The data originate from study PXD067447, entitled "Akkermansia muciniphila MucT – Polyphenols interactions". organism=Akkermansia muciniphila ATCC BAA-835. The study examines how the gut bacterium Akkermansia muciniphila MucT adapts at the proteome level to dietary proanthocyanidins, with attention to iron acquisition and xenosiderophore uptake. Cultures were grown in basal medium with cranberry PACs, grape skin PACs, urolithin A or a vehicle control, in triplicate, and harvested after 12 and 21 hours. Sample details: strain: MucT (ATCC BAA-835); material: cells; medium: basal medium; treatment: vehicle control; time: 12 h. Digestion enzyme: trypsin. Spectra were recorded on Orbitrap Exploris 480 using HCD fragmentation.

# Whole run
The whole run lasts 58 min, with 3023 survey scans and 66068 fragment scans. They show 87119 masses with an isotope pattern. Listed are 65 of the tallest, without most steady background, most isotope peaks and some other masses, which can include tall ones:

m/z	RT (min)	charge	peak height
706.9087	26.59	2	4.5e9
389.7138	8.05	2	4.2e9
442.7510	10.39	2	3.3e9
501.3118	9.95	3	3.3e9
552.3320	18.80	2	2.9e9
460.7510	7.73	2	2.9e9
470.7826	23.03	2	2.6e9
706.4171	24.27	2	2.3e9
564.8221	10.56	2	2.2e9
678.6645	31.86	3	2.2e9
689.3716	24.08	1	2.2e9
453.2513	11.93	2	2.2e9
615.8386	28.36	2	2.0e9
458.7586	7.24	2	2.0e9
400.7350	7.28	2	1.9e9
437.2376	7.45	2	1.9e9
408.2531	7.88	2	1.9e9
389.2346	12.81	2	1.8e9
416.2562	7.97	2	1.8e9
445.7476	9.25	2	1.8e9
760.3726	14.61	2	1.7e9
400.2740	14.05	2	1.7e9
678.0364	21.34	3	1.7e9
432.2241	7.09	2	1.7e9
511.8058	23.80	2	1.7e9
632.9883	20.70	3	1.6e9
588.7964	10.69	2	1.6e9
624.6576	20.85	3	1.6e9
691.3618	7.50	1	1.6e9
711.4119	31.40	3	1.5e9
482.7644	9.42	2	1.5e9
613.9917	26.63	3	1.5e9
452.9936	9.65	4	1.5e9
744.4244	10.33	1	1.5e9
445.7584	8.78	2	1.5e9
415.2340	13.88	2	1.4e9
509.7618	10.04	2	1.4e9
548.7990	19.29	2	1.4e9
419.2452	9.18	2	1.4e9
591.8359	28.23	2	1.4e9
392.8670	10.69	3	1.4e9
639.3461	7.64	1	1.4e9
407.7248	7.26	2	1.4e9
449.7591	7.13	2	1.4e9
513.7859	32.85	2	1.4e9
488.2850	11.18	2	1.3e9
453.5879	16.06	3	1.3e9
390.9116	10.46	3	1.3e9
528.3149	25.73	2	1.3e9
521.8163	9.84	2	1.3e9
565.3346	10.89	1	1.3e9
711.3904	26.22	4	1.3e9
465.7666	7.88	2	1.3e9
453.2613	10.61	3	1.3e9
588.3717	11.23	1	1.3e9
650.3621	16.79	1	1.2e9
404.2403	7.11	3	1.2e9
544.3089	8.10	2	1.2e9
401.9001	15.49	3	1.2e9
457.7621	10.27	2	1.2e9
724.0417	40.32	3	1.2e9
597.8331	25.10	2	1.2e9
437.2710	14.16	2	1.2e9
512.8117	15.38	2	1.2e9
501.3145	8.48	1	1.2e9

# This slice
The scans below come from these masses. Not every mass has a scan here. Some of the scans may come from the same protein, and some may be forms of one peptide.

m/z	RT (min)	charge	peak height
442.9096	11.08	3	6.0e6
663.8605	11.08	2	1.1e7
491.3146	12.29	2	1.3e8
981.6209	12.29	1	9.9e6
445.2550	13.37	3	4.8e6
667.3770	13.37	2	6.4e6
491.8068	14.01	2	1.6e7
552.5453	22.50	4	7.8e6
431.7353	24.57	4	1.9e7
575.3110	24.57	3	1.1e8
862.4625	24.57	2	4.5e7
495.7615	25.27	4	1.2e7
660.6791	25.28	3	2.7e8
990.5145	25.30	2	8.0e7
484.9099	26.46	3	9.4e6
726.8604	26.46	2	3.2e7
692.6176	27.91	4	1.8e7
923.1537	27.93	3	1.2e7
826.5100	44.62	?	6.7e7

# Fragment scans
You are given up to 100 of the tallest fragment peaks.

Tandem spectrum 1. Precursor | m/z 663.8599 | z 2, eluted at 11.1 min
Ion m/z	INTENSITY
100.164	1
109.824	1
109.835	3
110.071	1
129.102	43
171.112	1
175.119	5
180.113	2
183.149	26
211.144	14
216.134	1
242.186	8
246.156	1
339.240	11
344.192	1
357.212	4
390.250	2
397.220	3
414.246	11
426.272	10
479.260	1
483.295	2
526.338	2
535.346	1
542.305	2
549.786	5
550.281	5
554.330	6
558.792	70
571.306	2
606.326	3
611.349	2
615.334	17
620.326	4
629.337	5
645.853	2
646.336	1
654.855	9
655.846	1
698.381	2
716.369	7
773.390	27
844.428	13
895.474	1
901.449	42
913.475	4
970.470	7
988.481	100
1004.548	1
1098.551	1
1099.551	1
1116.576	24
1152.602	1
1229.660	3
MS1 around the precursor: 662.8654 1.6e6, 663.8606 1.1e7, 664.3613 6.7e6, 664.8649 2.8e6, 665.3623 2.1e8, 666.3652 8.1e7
Assignments: {"175.12": "y1", "246.16": "y2", "414.25": "y4", "542.31": "y5", "629.34": "y6", "716.37": "y7", "773.39": "y8", "844.43": "y9", "901.45": "y10", "988.48": "y11", "1116.58": "y12", "558.79": "y12++", "1229.66": "y13", "615.33": "y13++", "211.14": "b2", "339.24": "b3", "426.27": "b4", "483.30": "b5", "554.33": "b6", "611.35": "b7", "698.38": "b8", "913.48": "b10", "1152.60": "b13", "397.22": "y4-NH3", "970.47": "y11-H2O", "1099.55": "y12-NH3", "549.79": "y12-H2O++", "550.28": "y12-NH3++", "606.33": "y13-H2O++", "183.15": "a2", "526.34": "a6", "654.86": "precursor-H2O++", "216.13": "int. KS", "242.19": "int. LK", "344.19": "int. KSGA"}
Match: PLKSGAGSSQPAAR
Estimated probability: 0.99
Alternative assignments: none found

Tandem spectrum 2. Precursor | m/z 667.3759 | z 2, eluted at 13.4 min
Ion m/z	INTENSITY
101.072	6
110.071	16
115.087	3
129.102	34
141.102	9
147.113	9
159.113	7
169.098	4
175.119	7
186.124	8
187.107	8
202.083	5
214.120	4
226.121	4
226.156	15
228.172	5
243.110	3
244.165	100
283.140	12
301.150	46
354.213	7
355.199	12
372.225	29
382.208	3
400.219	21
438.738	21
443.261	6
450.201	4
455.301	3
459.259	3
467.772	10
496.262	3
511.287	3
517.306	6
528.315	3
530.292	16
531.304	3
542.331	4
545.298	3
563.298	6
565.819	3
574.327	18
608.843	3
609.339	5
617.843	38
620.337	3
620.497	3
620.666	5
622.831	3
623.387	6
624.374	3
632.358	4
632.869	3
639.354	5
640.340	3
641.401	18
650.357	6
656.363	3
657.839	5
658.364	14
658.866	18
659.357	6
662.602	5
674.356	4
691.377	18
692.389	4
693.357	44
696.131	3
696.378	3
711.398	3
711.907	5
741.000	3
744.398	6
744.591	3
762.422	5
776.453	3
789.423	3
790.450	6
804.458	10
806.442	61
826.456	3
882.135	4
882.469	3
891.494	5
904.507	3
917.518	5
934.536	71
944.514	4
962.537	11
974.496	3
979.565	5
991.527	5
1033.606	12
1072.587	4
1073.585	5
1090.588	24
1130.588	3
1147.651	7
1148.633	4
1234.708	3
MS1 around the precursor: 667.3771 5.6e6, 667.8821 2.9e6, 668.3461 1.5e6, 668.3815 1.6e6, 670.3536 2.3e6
Assignments: {"147.11": "y1", "244.17": "y2", "372.23": "y3", "443.26": "y4", "530.29": "y5", "693.36": "y6", "806.44": "y7", "934.54": "y8", "467.77": "y8++", "1033.61": "y9", "517.31": "y9++", "1147.65": "y10", "574.33": "y10++", "617.84": "y11++", "187.11": "b2", "301.15": "b3", "400.22": "b4", "528.32": "b5", "641.40": "b6", "804.46": "b7", "891.49": "b8", "962.54": "b9", "1090.59": "b10", "129.10": "y1-H2O", "226.16": "y2-H2O", "354.21": "y3-H2O", "355.20": "y3-NH3", "917.52": "y8-NH3", "459.26": "y8-NH3++", "565.82": "y10-NH3++", "608.84": "y11-H2O++", "169.10": "b2-H2O", "283.14": "b3-H2O", "382.21": "b4-H2O", "511.29": "b5-NH3", "623.39": "b6-H2O", "624.37": "b6-NH3", "944.51": "b9-H2O", "1072.59": "b10-H2O", "159.11": "a2", "658.87": "precursor-NH3++", "186.12": "int. NV-CO", "202.08": "int. SN", "214.12": "int. NV", "226.12": "int. QP", "228.17": "int. VK", "450.20": "int. YSAQ", "455.30": "int. NVKL", "101.07": "immonium Q", "609.34": "y11-H2O++ M+1"}
Match: VSNVKLYSAQPK
Estimated probability: 0.99
Alternative assignments: none found

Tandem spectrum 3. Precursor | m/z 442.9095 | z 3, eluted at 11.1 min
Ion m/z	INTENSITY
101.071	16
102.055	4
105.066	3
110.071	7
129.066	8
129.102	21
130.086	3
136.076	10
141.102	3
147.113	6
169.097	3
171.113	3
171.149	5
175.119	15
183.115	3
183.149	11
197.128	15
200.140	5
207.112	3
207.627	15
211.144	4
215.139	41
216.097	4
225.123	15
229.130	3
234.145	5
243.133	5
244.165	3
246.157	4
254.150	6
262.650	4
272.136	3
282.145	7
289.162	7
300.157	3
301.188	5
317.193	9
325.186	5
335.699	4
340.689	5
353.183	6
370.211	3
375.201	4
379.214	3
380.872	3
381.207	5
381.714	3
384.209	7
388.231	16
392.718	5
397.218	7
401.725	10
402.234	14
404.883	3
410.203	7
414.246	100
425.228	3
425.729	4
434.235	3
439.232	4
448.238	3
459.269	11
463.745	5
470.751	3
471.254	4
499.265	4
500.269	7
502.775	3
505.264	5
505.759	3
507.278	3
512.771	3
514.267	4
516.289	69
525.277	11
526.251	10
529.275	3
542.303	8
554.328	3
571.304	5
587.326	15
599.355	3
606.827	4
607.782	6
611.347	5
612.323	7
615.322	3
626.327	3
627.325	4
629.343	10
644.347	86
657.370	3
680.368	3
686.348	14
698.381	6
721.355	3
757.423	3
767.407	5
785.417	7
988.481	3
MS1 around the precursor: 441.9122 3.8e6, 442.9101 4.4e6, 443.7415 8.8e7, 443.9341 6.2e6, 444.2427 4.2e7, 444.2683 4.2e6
The same neutral mass as scan 1, at another charge and at about the same time. Shared peaks include scan 1's b8, y1, y2, y4, y5, y6, y11 and y13++.
Assignments: {"175.12": "y1", "246.16": "y2", "317.19": "y3", "414.25": "y4", "207.63": "y4++", "542.30": "y5", "629.34": "y6", "988.48": "y11", "615.32": "y13++", "211.14": "b2", "554.33": "b6", "611.35": "b7", "698.38": "b8", "785.42": "b9", "505.76": "b11++", "229.13": "y2-NH3", "397.22": "y4-NH3", "525.28": "y5-NH3", "606.83": "y13-NH3++", "680.37": "b8-H2O", "340.69": "b8-H2O++", "767.41": "b9-H2O", "384.21": "b9-H2O++", "448.24": "b10-H2O++", "183.15": "a2", "757.42": "a9", "216.10": "int. SGA", "101.07": "immonium Q"}
Match: PLKSGAGSSQPAAR
Estimated probability: 0.99
Alternative assignments: none found

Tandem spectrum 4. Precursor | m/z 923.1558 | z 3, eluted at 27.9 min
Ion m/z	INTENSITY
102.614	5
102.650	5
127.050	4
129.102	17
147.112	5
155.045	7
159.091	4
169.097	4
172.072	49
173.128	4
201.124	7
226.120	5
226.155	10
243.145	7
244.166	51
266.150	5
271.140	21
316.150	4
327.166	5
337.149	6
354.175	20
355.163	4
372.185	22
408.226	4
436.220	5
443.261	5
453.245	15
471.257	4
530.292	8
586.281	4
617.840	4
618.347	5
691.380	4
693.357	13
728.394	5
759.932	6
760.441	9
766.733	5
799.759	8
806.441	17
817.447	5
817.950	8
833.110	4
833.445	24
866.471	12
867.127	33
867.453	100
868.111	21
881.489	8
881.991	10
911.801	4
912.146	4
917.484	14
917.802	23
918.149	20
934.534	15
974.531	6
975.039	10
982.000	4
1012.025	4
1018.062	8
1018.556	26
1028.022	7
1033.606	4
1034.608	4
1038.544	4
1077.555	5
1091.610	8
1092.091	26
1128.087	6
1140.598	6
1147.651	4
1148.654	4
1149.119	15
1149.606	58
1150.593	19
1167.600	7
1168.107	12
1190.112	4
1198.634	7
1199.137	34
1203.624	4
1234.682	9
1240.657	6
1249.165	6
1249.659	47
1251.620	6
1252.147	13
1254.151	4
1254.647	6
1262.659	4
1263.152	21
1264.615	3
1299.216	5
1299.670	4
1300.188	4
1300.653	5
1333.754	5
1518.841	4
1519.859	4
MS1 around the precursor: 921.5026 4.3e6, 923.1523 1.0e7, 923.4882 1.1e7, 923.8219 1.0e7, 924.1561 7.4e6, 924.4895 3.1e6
Compared with scan 2, this peptide measures about 1433.71 Da heavier. Recurring here: that scan's y4, y5, y6, y7, y8, y9, y10 and y11++.
Assignments: {"147.11": "y1", "244.17": "y2", "443.26": "y4", "530.29": "y5", "693.36": "y6", "806.44": "y7", "934.53": "y8", "1033.61": "y9", "1147.65": "y10", "1234.68": "y11", "617.84": "y11++", "1333.75": "y12", "1518.84": "y14", "759.93": "y14++", "817.45": "y15++", "881.49": "y16++", "974.53": "y17++", "1018.06": "y18++", "1149.12": "y20++", "1249.17": "y22++", "833.11": "y22+++", "172.07": "b2", "271.14": "b3", "372.19": "b4", "471.26": "b5", "586.28": "b6", "1198.63": "b22++", "1262.66": "b23++", "129.10": "y1-H2O", "226.16": "y2-H2O", "1140.60": "y20-NH3++", "1240.66": "y22-NH3++", "155.05": "b2-NH3", "354.18": "b4-H2O", "355.16": "b4-NH3", "453.25": "b5-H2O", "1190.11": "b22-NH3++", "1254.15": "b23-NH3++", "243.15": "a3", "917.48": "precursor-NH3+++", "316.15": "int. TVD", "159.09": "immonium W", "618.35": "y11++ M+1", "817.95": "y15++ M+1", "881.99": "y16++ M+1", "975.04": "y17++ M+1", "1034.61": "y9 M+1", "1148.65": "y10 M+1", "1254.65": "b23-NH3++ M+1"}
Match: GNVTVDFSWKDGKVSNVKLYSAQPK
Estimated probability: 0.99
Alternative assignments: none found

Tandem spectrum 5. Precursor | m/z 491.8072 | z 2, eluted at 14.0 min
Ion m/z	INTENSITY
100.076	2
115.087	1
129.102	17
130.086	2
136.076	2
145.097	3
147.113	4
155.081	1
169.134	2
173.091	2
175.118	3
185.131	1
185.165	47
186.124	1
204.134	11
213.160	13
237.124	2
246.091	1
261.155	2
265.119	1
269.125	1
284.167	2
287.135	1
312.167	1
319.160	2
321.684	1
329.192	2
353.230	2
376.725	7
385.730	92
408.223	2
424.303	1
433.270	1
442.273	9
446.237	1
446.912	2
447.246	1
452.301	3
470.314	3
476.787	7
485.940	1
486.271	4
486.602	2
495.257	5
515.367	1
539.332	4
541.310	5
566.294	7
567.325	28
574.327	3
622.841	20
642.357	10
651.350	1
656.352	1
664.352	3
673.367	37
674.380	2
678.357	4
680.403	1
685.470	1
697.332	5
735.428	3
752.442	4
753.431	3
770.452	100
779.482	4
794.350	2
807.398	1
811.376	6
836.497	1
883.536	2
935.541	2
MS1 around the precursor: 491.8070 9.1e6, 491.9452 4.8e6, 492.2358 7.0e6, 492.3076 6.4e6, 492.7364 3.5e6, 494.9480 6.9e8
Assignments: {"147.11": "y1", "204.13": "y2", "319.16": "y3", "574.33": "y5", "770.45": "y7", "385.73": "y7++", "883.54": "y8", "442.27": "y8++", "213.16": "b2", "779.48": "b7", "836.50": "b8", "129.10": "y1-H2O", "130.09": "y1-NH3", "186.12": "y2-H2O", "753.43": "y7-NH3", "185.17": "a2", "353.23": "int. PVR", "452.30": "int. PVRV", "567.33": "int. PVRVN[Deamidated]"}
Match: VLPVRVN[Deamidated]GK
Estimated probability: 0.98
Alternative assignments: none found

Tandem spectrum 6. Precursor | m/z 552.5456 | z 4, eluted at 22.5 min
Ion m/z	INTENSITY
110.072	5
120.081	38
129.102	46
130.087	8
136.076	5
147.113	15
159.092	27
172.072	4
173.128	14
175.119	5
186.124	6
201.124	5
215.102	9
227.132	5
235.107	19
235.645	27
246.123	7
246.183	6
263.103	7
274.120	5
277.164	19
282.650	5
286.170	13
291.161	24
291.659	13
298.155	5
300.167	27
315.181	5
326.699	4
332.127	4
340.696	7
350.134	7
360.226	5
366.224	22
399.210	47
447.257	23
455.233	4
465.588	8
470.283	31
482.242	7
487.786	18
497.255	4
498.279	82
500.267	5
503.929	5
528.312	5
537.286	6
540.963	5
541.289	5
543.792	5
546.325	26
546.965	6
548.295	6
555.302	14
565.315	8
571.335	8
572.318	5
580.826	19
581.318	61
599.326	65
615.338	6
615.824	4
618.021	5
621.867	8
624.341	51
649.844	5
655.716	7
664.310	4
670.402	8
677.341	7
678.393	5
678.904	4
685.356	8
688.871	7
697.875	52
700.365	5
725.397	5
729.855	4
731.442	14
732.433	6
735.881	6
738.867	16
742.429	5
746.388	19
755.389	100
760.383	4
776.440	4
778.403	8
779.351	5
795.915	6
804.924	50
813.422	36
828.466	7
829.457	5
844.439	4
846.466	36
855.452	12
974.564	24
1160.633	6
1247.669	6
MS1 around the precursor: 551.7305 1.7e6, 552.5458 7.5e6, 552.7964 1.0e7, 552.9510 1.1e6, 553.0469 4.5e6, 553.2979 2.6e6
Assignments: {"147.11": "y1", "246.18": "y2", "360.23": "y3", "447.26": "y4", "546.33": "y5", "731.44": "y7", "366.22": "y7++", "846.47": "y8", "974.56": "y9", "487.79": "y9++", "1160.63": "y10", "580.83": "y10++", "1247.67": "y11", "624.34": "y11++", "697.88": "y12++", "465.59": "y12+++", "755.39": "y13++", "503.93": "y13+++", "804.92": "y14++", "855.45": "y15++", "399.21": "b4", "498.28": "b5", "599.33": "b6", "300.17": "b6++", "813.42": "b8", "738.87": "b13++", "129.10": "y1-H2O", "130.09": "y1-NH3", "528.31": "y5-H2O", "828.47": "y8-H2O", "615.34": "y11-H2O++", "615.82": "y11-NH3++", "688.87": "y12-H2O++", "746.39": "y13-H2O++", "795.92": "y14-H2O++", "581.32": "b6-H2O", "291.16": "b6-H2O++", "340.70": "b7-H2O++", "729.86": "b13-H2O++", "470.28": "a5", "571.34": "a6", "172.07": "int. GN", "173.13": "int. VT-CO", "186.12": "int. GK", "201.12": "int. VT", "215.10": "int. VD", "235.11": "int. FS", "246.12": "int. SW-CO", "263.10": "int. DF", "274.12": "int. SW", "315.18": "int. WK", "332.13": "int. DFS-H2O", "350.13": "int. DFS", "120.08": "immonium F", "159.09": "immonium W"}
Match: ARGNVTVDFSWKDGKVSNVK
Estimated probability: 0.99
Alternative assignments: none found

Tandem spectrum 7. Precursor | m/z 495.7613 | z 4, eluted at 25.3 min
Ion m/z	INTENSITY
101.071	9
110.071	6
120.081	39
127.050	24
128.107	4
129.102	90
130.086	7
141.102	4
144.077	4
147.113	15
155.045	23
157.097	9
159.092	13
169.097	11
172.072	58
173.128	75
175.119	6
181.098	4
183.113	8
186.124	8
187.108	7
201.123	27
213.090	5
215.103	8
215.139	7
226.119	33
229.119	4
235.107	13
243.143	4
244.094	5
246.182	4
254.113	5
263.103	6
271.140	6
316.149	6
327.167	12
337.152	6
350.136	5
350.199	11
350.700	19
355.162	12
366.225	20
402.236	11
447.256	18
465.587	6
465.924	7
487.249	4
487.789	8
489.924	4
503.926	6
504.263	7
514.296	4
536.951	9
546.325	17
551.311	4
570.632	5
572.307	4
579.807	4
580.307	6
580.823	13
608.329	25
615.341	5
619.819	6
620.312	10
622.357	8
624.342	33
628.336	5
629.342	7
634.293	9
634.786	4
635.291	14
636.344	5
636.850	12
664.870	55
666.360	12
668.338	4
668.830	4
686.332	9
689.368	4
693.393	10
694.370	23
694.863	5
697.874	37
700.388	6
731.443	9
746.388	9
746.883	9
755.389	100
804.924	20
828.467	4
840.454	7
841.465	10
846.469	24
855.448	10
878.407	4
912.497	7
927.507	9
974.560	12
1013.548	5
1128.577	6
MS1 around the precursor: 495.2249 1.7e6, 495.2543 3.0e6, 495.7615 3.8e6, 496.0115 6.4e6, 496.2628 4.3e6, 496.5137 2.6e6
Relative to scan 6, the neutral mass is about 227.14 Da lighter. Shared peaks include that scan's y10++, y11++, y12++, y12+++, y13++, y13+++, y14++ and y15++. Moved by the same mass: that scan's b4 to 172.07 (b2 here), b5 to 271.14 (b3 here).
Assignments: {"147.11": "y1", "246.18": "y2", "447.26": "y4", "546.33": "y5", "731.44": "y7", "366.23": "y7++", "846.47": "y8", "974.56": "y9", "487.79": "y9++", "580.82": "y10++", "624.34": "y11++", "697.87": "y12++", "465.59": "y12+++", "755.39": "y13++", "503.93": "y13+++", "804.92": "y14++", "536.95": "y14+++", "855.45": "y15++", "570.63": "y15+++", "172.07": "b2", "271.14": "b3", "129.10": "y1-H2O", "130.09": "y1-NH3", "572.31": "y10-NH3++", "615.34": "y11-H2O++", "689.37": "y12-NH3++", "746.39": "y13-H2O++", "155.05": "b2-NH3", "254.11": "b3-NH3", "355.16": "b4-NH3", "144.08": "a2", "243.14": "a3", "169.10": "int. VS-H2O", "173.13": "int. VT-CO", "183.11": "int. VT-H2O", "186.12": "int. GK", "187.11": "int. VS", "201.12": "int. VT", "215.10": "int. VD", "235.11": "int. FS", "263.10": "int. DF", "316.15": "int. TVD", "350.14": "int. DFS", "120.08": "immonium F", "159.09": "immonium W", "465.92": "y12+++ M+1", "504.26": "y13+++ M+1", "746.88": "y13-H2O++ M+1"}
Match: GNVTVDFSWKDGKVSNVK
Estimated probability: 0.99
Alternative assignments: none found

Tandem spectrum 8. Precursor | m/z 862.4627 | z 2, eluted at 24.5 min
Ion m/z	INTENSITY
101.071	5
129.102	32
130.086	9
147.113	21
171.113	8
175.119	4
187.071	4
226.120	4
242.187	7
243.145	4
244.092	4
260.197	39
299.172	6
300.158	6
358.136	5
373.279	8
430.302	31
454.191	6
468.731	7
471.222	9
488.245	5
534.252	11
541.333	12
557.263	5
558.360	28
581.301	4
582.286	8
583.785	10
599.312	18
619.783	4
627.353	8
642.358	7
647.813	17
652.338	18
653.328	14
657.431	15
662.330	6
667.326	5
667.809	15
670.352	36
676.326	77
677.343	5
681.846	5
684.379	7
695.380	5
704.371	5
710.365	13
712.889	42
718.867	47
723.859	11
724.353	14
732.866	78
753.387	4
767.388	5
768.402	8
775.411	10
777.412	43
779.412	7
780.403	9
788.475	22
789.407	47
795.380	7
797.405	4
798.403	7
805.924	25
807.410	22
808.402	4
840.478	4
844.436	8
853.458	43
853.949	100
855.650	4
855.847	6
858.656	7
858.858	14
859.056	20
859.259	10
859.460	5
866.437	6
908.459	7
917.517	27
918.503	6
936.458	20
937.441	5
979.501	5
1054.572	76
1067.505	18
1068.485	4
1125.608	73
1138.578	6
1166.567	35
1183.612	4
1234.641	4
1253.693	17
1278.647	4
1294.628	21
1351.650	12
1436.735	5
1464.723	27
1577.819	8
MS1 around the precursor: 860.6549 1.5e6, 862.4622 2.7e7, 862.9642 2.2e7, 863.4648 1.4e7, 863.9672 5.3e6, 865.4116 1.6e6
Assignments: {"147.11": "y1", "260.20": "y2", "373.28": "y3", "430.30": "y4", "558.36": "y5", "657.43": "y6", "788.48": "y7", "917.52": "y8", "1054.57": "y9", "1125.61": "y10", "1253.69": "y11", "627.35": "y11++", "684.38": "y12++", "712.89": "y13++", "777.41": "y14++", "805.92": "y15++", "171.11": "b2", "300.16": "b3", "471.22": "b5", "599.31": "b6", "670.35": "b7", "807.41": "b8", "936.46": "b9", "468.73": "b9++", "1067.51": "b10", "534.25": "b10++", "1166.57": "b11", "583.79": "b11++", "1294.63": "b12", "647.81": "b12++", "1351.65": "b13", "676.33": "b13++", "1464.72": "b14", "732.87": "b14++", "1577.82": "b15", "789.41": "b15++", "129.10": "y1-H2O", "130.09": "y1-NH3", "242.19": "y2-H2O", "541.33": "y5-NH3", "704.37": "y13-NH3++", "768.40": "y14-H2O++", "797.41": "y15-NH3++", "454.19": "b5-NH3", "581.30": "b6-H2O", "582.29": "b6-NH3", "652.34": "b7-H2O", "653.33": "b7-NH3", "667.33": "b13-H2O++", "667.81": "b13-NH3++", "723.86": "b14-H2O++", "724.35": "b14-NH3++", "780.40": "b15-H2O++", "642.36": "a7", "779.41": "a8", "908.46": "a9", "1436.74": "a14", "853.46": "precursor-H2O++", "853.95": "precursor-NH3++", "187.07": "int. GE", "243.15": "int. NK", "244.09": "int. GEG", "299.17": "int. QGL", "358.14": "int. GEGN", "101.07": "immonium Q"}
Match: LGEGNKAHEMVQGLLK
Estimated probability: 0.99
Alternative assignments: none found

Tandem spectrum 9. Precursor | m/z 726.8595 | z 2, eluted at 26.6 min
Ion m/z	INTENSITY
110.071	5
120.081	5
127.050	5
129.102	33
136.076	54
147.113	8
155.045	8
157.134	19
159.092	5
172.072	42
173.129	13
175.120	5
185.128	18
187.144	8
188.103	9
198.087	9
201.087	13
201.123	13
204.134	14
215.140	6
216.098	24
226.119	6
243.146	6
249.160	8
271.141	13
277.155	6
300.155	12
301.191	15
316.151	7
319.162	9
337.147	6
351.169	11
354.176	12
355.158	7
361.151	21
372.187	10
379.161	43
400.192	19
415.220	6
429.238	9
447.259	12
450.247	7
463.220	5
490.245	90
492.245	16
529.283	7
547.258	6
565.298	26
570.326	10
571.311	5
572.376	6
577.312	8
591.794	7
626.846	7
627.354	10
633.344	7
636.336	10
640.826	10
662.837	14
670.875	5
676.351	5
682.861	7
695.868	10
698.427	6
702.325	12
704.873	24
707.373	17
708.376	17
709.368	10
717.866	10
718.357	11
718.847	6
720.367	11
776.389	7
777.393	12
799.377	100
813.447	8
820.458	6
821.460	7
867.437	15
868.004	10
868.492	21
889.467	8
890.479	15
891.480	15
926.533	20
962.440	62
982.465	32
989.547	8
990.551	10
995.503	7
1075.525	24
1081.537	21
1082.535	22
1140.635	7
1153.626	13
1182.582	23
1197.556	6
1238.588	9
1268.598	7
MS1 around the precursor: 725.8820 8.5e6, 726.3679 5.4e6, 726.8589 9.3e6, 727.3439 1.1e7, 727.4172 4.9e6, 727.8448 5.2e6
Against scan 7, this peptide measures about 527.31 Da lighter. The peaks in common include scan 7's b2, b3 and y1. Moved by the same mass, divided by the ion's charge: that scan's y7 to 204.13 (y2 here), y8 to 319.16 (y3 here), y9 to 447.26 (y4 here), y15++ to 591.79 (y10++ here).
Assignments: {"147.11": "y1", "204.13": "y2", "319.16": "y3", "447.26": "y4", "720.37": "y6", "867.44": "y7", "982.47": "y8", "1081.54": "y9", "1182.58": "y10", "591.79": "y10++", "172.07": "b2", "271.14": "b3", "372.19": "b4", "129.10": "y1-H2O", "155.05": "b2-NH3", "354.18": "b4-H2O", "355.16": "b4-NH3", "243.15": "a3", "316.15": "int. TVD", "415.22": "int. VTVD", "463.22": "int. TVDF", "120.08": "immonium F", "159.09": "immonium W", "1082.54": "y9 M+1"}
Match: GNVTVDFSWKDGK
Estimated probability: 0.99
Alternative assignments: none found
Probably co-isolated: NTYIYPPDPSMR [z=2] - y1 175.12, b2 216.10, b3 379.16, y4 490.25, b4 492.25, y6 702.33, y7 799.38, y8 962.44, y9 1075.53, y10 1238.59

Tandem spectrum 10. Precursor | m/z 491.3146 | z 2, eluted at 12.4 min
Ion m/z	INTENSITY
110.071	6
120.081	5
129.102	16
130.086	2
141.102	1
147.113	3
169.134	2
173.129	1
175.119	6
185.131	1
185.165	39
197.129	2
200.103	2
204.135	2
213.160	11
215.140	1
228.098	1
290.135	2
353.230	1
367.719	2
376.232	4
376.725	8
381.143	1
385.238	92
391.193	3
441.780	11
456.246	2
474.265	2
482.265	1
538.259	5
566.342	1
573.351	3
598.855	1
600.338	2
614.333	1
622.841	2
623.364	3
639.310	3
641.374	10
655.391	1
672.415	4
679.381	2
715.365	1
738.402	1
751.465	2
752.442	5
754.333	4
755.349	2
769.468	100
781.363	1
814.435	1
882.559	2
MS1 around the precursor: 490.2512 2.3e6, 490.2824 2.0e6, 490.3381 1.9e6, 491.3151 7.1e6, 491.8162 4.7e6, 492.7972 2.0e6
Relative to scan 5, the neutral mass is about 0.99 Da lighter. Shared peaks include that scan's b2, y1 and y2. Moved by the same mass, divided by the ion's charge: that scan's y5 to 573.35, y7 to 769.47, y7++ to 385.24, y8 to 882.56, y8++ to 441.78.
Assignments: {"147.11": "y1", "204.14": "y2", "573.35": "y5", "672.42": "y6", "769.47": "y7", "385.24": "y7++", "882.56": "y8", "441.78": "y8++", "213.16": "b2", "129.10": "y1-H2O", "130.09": "y1-NH3", "655.39": "y6-NH3", "752.44": "y7-NH3", "376.73": "y7-NH3++", "185.17": "a2", "169.13": "int. PV-CO", "197.13": "int. PV", "353.23": "int. PVR", "566.34": "int. PVRVN", "623.36": "int. PVRVNG"}
Match: VLPVRVNGK
Estimated probability: 0.99
Alternative assignments: none found

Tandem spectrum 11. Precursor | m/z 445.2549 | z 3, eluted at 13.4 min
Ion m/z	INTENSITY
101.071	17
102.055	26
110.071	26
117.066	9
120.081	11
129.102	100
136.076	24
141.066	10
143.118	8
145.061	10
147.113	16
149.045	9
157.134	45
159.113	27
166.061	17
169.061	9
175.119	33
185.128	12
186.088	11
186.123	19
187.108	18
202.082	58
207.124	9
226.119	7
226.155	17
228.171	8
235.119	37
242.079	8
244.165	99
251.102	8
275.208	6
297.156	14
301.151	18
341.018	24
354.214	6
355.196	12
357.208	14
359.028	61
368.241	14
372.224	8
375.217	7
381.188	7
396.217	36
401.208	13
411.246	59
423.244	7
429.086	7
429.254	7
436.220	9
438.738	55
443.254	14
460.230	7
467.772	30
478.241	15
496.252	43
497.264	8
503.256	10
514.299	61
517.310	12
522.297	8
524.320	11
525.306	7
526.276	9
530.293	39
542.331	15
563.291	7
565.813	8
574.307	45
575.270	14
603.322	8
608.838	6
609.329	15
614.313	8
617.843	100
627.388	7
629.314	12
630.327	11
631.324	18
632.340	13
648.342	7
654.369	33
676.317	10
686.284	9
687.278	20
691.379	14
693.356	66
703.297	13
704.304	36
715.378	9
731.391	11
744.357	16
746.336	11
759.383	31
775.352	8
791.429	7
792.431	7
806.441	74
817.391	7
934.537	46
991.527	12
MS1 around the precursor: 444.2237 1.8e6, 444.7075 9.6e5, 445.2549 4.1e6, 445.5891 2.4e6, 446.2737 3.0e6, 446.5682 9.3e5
Same neutral mass as scan 2, in a different charge state and at about the same time. Recurring here: scan 2's y3, y5, y6, y7, y8, y8++, y9++ and y11++.
Assignments: {"147.11": "y1", "244.17": "y2", "372.22": "y3", "530.29": "y5", "693.36": "y6", "806.44": "y7", "934.54": "y8", "467.77": "y8++", "517.31": "y9++", "617.84": "y11++", "187.11": "b2", "301.15": "b3", "129.10": "y1-H2O", "226.16": "y2-H2O", "354.21": "y3-H2O", "355.20": "y3-NH3", "565.81": "y10-NH3++", "608.84": "y11-H2O++", "609.33": "y11-NH3++", "159.11": "a2", "297.16": "int. AQP", "101.07": "immonium Q", "136.08": "immonium Y"}
Match: VSNVKLYSAQPK
Estimated probability: 0.99
Alternative assignments: none found

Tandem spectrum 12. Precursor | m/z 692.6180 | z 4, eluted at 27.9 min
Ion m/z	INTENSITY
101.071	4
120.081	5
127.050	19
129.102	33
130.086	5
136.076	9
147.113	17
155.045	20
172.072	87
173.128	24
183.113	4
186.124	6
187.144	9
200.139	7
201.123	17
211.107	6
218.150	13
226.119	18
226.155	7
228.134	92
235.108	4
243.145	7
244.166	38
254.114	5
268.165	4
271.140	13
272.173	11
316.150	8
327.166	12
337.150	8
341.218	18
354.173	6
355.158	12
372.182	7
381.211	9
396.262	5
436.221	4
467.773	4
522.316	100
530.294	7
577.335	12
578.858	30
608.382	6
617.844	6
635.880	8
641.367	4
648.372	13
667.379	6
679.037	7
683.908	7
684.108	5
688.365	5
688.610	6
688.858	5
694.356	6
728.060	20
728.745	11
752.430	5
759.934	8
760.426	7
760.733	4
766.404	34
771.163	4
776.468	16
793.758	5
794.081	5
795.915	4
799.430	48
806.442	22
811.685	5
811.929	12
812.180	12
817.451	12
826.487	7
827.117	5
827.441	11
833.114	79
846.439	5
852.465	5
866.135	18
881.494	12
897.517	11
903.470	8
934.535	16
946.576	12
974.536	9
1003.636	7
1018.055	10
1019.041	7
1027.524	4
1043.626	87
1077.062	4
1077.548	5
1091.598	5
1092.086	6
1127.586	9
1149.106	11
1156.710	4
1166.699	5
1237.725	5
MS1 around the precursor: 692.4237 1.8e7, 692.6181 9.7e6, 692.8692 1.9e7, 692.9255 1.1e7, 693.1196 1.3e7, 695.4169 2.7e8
The same neutral mass as scan 4, at another charge and at about the same time. The peaks in common include scan 4's y11++, y14++, y15++, y16++, y17++, y18++, y20++ and y22+++.
Assignments: {"147.11": "y1", "244.17": "y2", "530.29": "y5", "806.44": "y7", "934.54": "y8", "467.77": "y8++", "617.84": "y11++", "667.38": "y12++", "759.93": "y14++", "817.45": "y15++", "881.49": "y16++", "974.54": "y17++", "1018.06": "y18++", "679.04": "y18+++", "1091.60": "y19++", "728.06": "y19+++", "1149.11": "y20++", "766.40": "y20+++", "799.43": "y21+++", "833.11": "y22+++", "866.14": "y23+++", "172.07": "b2", "271.14": "b3", "129.10": "y1-H2O", "130.09": "y1-NH3", "226.16": "y2-H2O", "155.05": "b2-NH3", "254.11": "b3-NH3", "355.16": "b4-NH3", "243.15": "a3", "688.37": "precursor-NH3++++", "173.13": "int. VT-CO", "183.11": "int. VT-H2O", "186.12": "int. GK", "201.12": "int. VT", "226.12": "int. QP", "235.11": "int. FS", "316.15": "int. TVD", "101.07": "immonium Q", "120.08": "immonium F", "136.08": "immonium Y", "688.61": "precursor-NH3++++ M+1", "688.86": "precursor-NH3++++ M+2"}
Match: GNVTVDFSWKDGKVSNVKLYSAQPK
Estimated probability: 0.99
Alternative assignments: none found
Probably co-isolated: LNLPGIKAPVYAK [z=2] - y2 218.15, b2 228.13, b3 341.22, y3 381.21, y5 577.34, y6 648.37, y7 776.47, y9 946.58, b10 1003.64, y10 1043.63, y11 1156.71, b11 1166.70, b12 1237.73

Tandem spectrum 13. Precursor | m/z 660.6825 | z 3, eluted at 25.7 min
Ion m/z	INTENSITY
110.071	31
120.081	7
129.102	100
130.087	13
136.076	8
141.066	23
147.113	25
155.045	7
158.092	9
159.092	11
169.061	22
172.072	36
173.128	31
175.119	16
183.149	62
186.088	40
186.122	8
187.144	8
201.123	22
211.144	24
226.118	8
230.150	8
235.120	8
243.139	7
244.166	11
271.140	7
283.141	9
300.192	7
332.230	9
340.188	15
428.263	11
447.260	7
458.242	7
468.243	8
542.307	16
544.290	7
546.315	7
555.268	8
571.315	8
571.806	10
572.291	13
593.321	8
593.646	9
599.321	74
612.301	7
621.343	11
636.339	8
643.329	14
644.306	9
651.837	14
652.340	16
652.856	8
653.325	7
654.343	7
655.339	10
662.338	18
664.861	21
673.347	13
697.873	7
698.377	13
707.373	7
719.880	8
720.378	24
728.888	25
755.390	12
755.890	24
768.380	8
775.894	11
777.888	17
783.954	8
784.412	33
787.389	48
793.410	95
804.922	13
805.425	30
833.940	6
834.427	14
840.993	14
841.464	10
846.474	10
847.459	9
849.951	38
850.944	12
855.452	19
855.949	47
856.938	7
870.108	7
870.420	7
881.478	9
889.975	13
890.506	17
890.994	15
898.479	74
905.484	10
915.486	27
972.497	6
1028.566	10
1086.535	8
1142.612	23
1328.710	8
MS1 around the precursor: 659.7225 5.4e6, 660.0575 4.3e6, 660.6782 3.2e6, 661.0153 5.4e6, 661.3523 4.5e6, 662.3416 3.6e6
The same neutral mass as scan 7, in a different charge state and at about the same time. Shared peaks include scan 7's y1, y4, y5, y8, y12++, y13++, y14++ and y15++.
Assignments: {"147.11": "y1", "447.26": "y4", "546.32": "y5", "846.47": "y8", "697.87": "y12++", "755.39": "y13++", "804.92": "y14++", "855.45": "y15++", "172.07": "b2", "271.14": "b3", "129.10": "y1-H2O", "130.09": "y1-NH3", "1142.61": "y10-H2O", "155.05": "b2-NH3", "120.08": "immonium F", "159.09": "immonium W"}
Match: GNVTVDFSWKDGKVSNVK
Estimated probability: 0.90
Alternative assignments: none found

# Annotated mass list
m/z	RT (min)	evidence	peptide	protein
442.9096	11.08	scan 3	PLKSGAGSSQPAAR	Glycosyl hydrolase (B2UR61)
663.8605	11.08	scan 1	PLKSGAGSSQPAAR	Glycosyl hydrolase (B2UR61)
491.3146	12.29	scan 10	VLPVRVNGK	Glycosyl hydrolase (B2UR61)
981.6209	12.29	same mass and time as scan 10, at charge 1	VLPVRVNGK	Glycosyl hydrolase (B2UR61)
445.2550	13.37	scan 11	VSNVKLYSAQPK	Glycosyl hydrolase (B2UR61)
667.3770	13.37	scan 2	VSNVKLYSAQPK	Glycosyl hydrolase (B2UR61)
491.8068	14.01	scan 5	VLPVRVN[Deamidated]GK	Glycosyl hydrolase (B2UR61)
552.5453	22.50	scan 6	ARGNVTVDFSWKDGKVSNVK	Glycosyl hydrolase (B2UR61)
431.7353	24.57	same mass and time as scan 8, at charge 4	LGEGNKAHEMVQGLLK	Glycosyl hydrolase (B2UR61)
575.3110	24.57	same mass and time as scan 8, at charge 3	LGEGNKAHEMVQGLLK	Glycosyl hydrolase (B2UR61)
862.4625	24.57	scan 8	LGEGNKAHEMVQGLLK	Glycosyl hydrolase (B2UR61)
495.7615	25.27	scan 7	GNVTVDFSWKDGKVSNVK	Glycosyl hydrolase (B2UR61)
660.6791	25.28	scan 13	GNVTVDFSWKDGKVSNVK	Glycosyl hydrolase (B2UR61)
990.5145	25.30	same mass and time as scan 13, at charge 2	GNVTVDFSWKDGKVSNVK	Glycosyl hydrolase (B2UR61)
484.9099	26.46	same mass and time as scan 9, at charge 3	GNVTVDFSWKDGK	Glycosyl hydrolase (B2UR61)
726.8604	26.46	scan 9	GNVTVDFSWKDGK	Glycosyl hydrolase (B2UR61)
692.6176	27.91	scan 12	GNVTVDFSWKDGKVSNVKLYSAQPK	Glycosyl hydrolase (B2UR61)
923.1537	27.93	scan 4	GNVTVDFSWKDGKVSNVKLYSAQPK	Glycosyl hydrolase (B2UR61)
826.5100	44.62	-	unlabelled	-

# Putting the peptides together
- Scans 1, 2, 3, 4, 5, 6, 7, 8, 9, 10, 11, 12 and 13: 8 peptides of Glycosyl hydrolase (Amuc_1120, B2UR61). These scans cover residues 667-682, 740-775 and 783-796 of its 796 residues.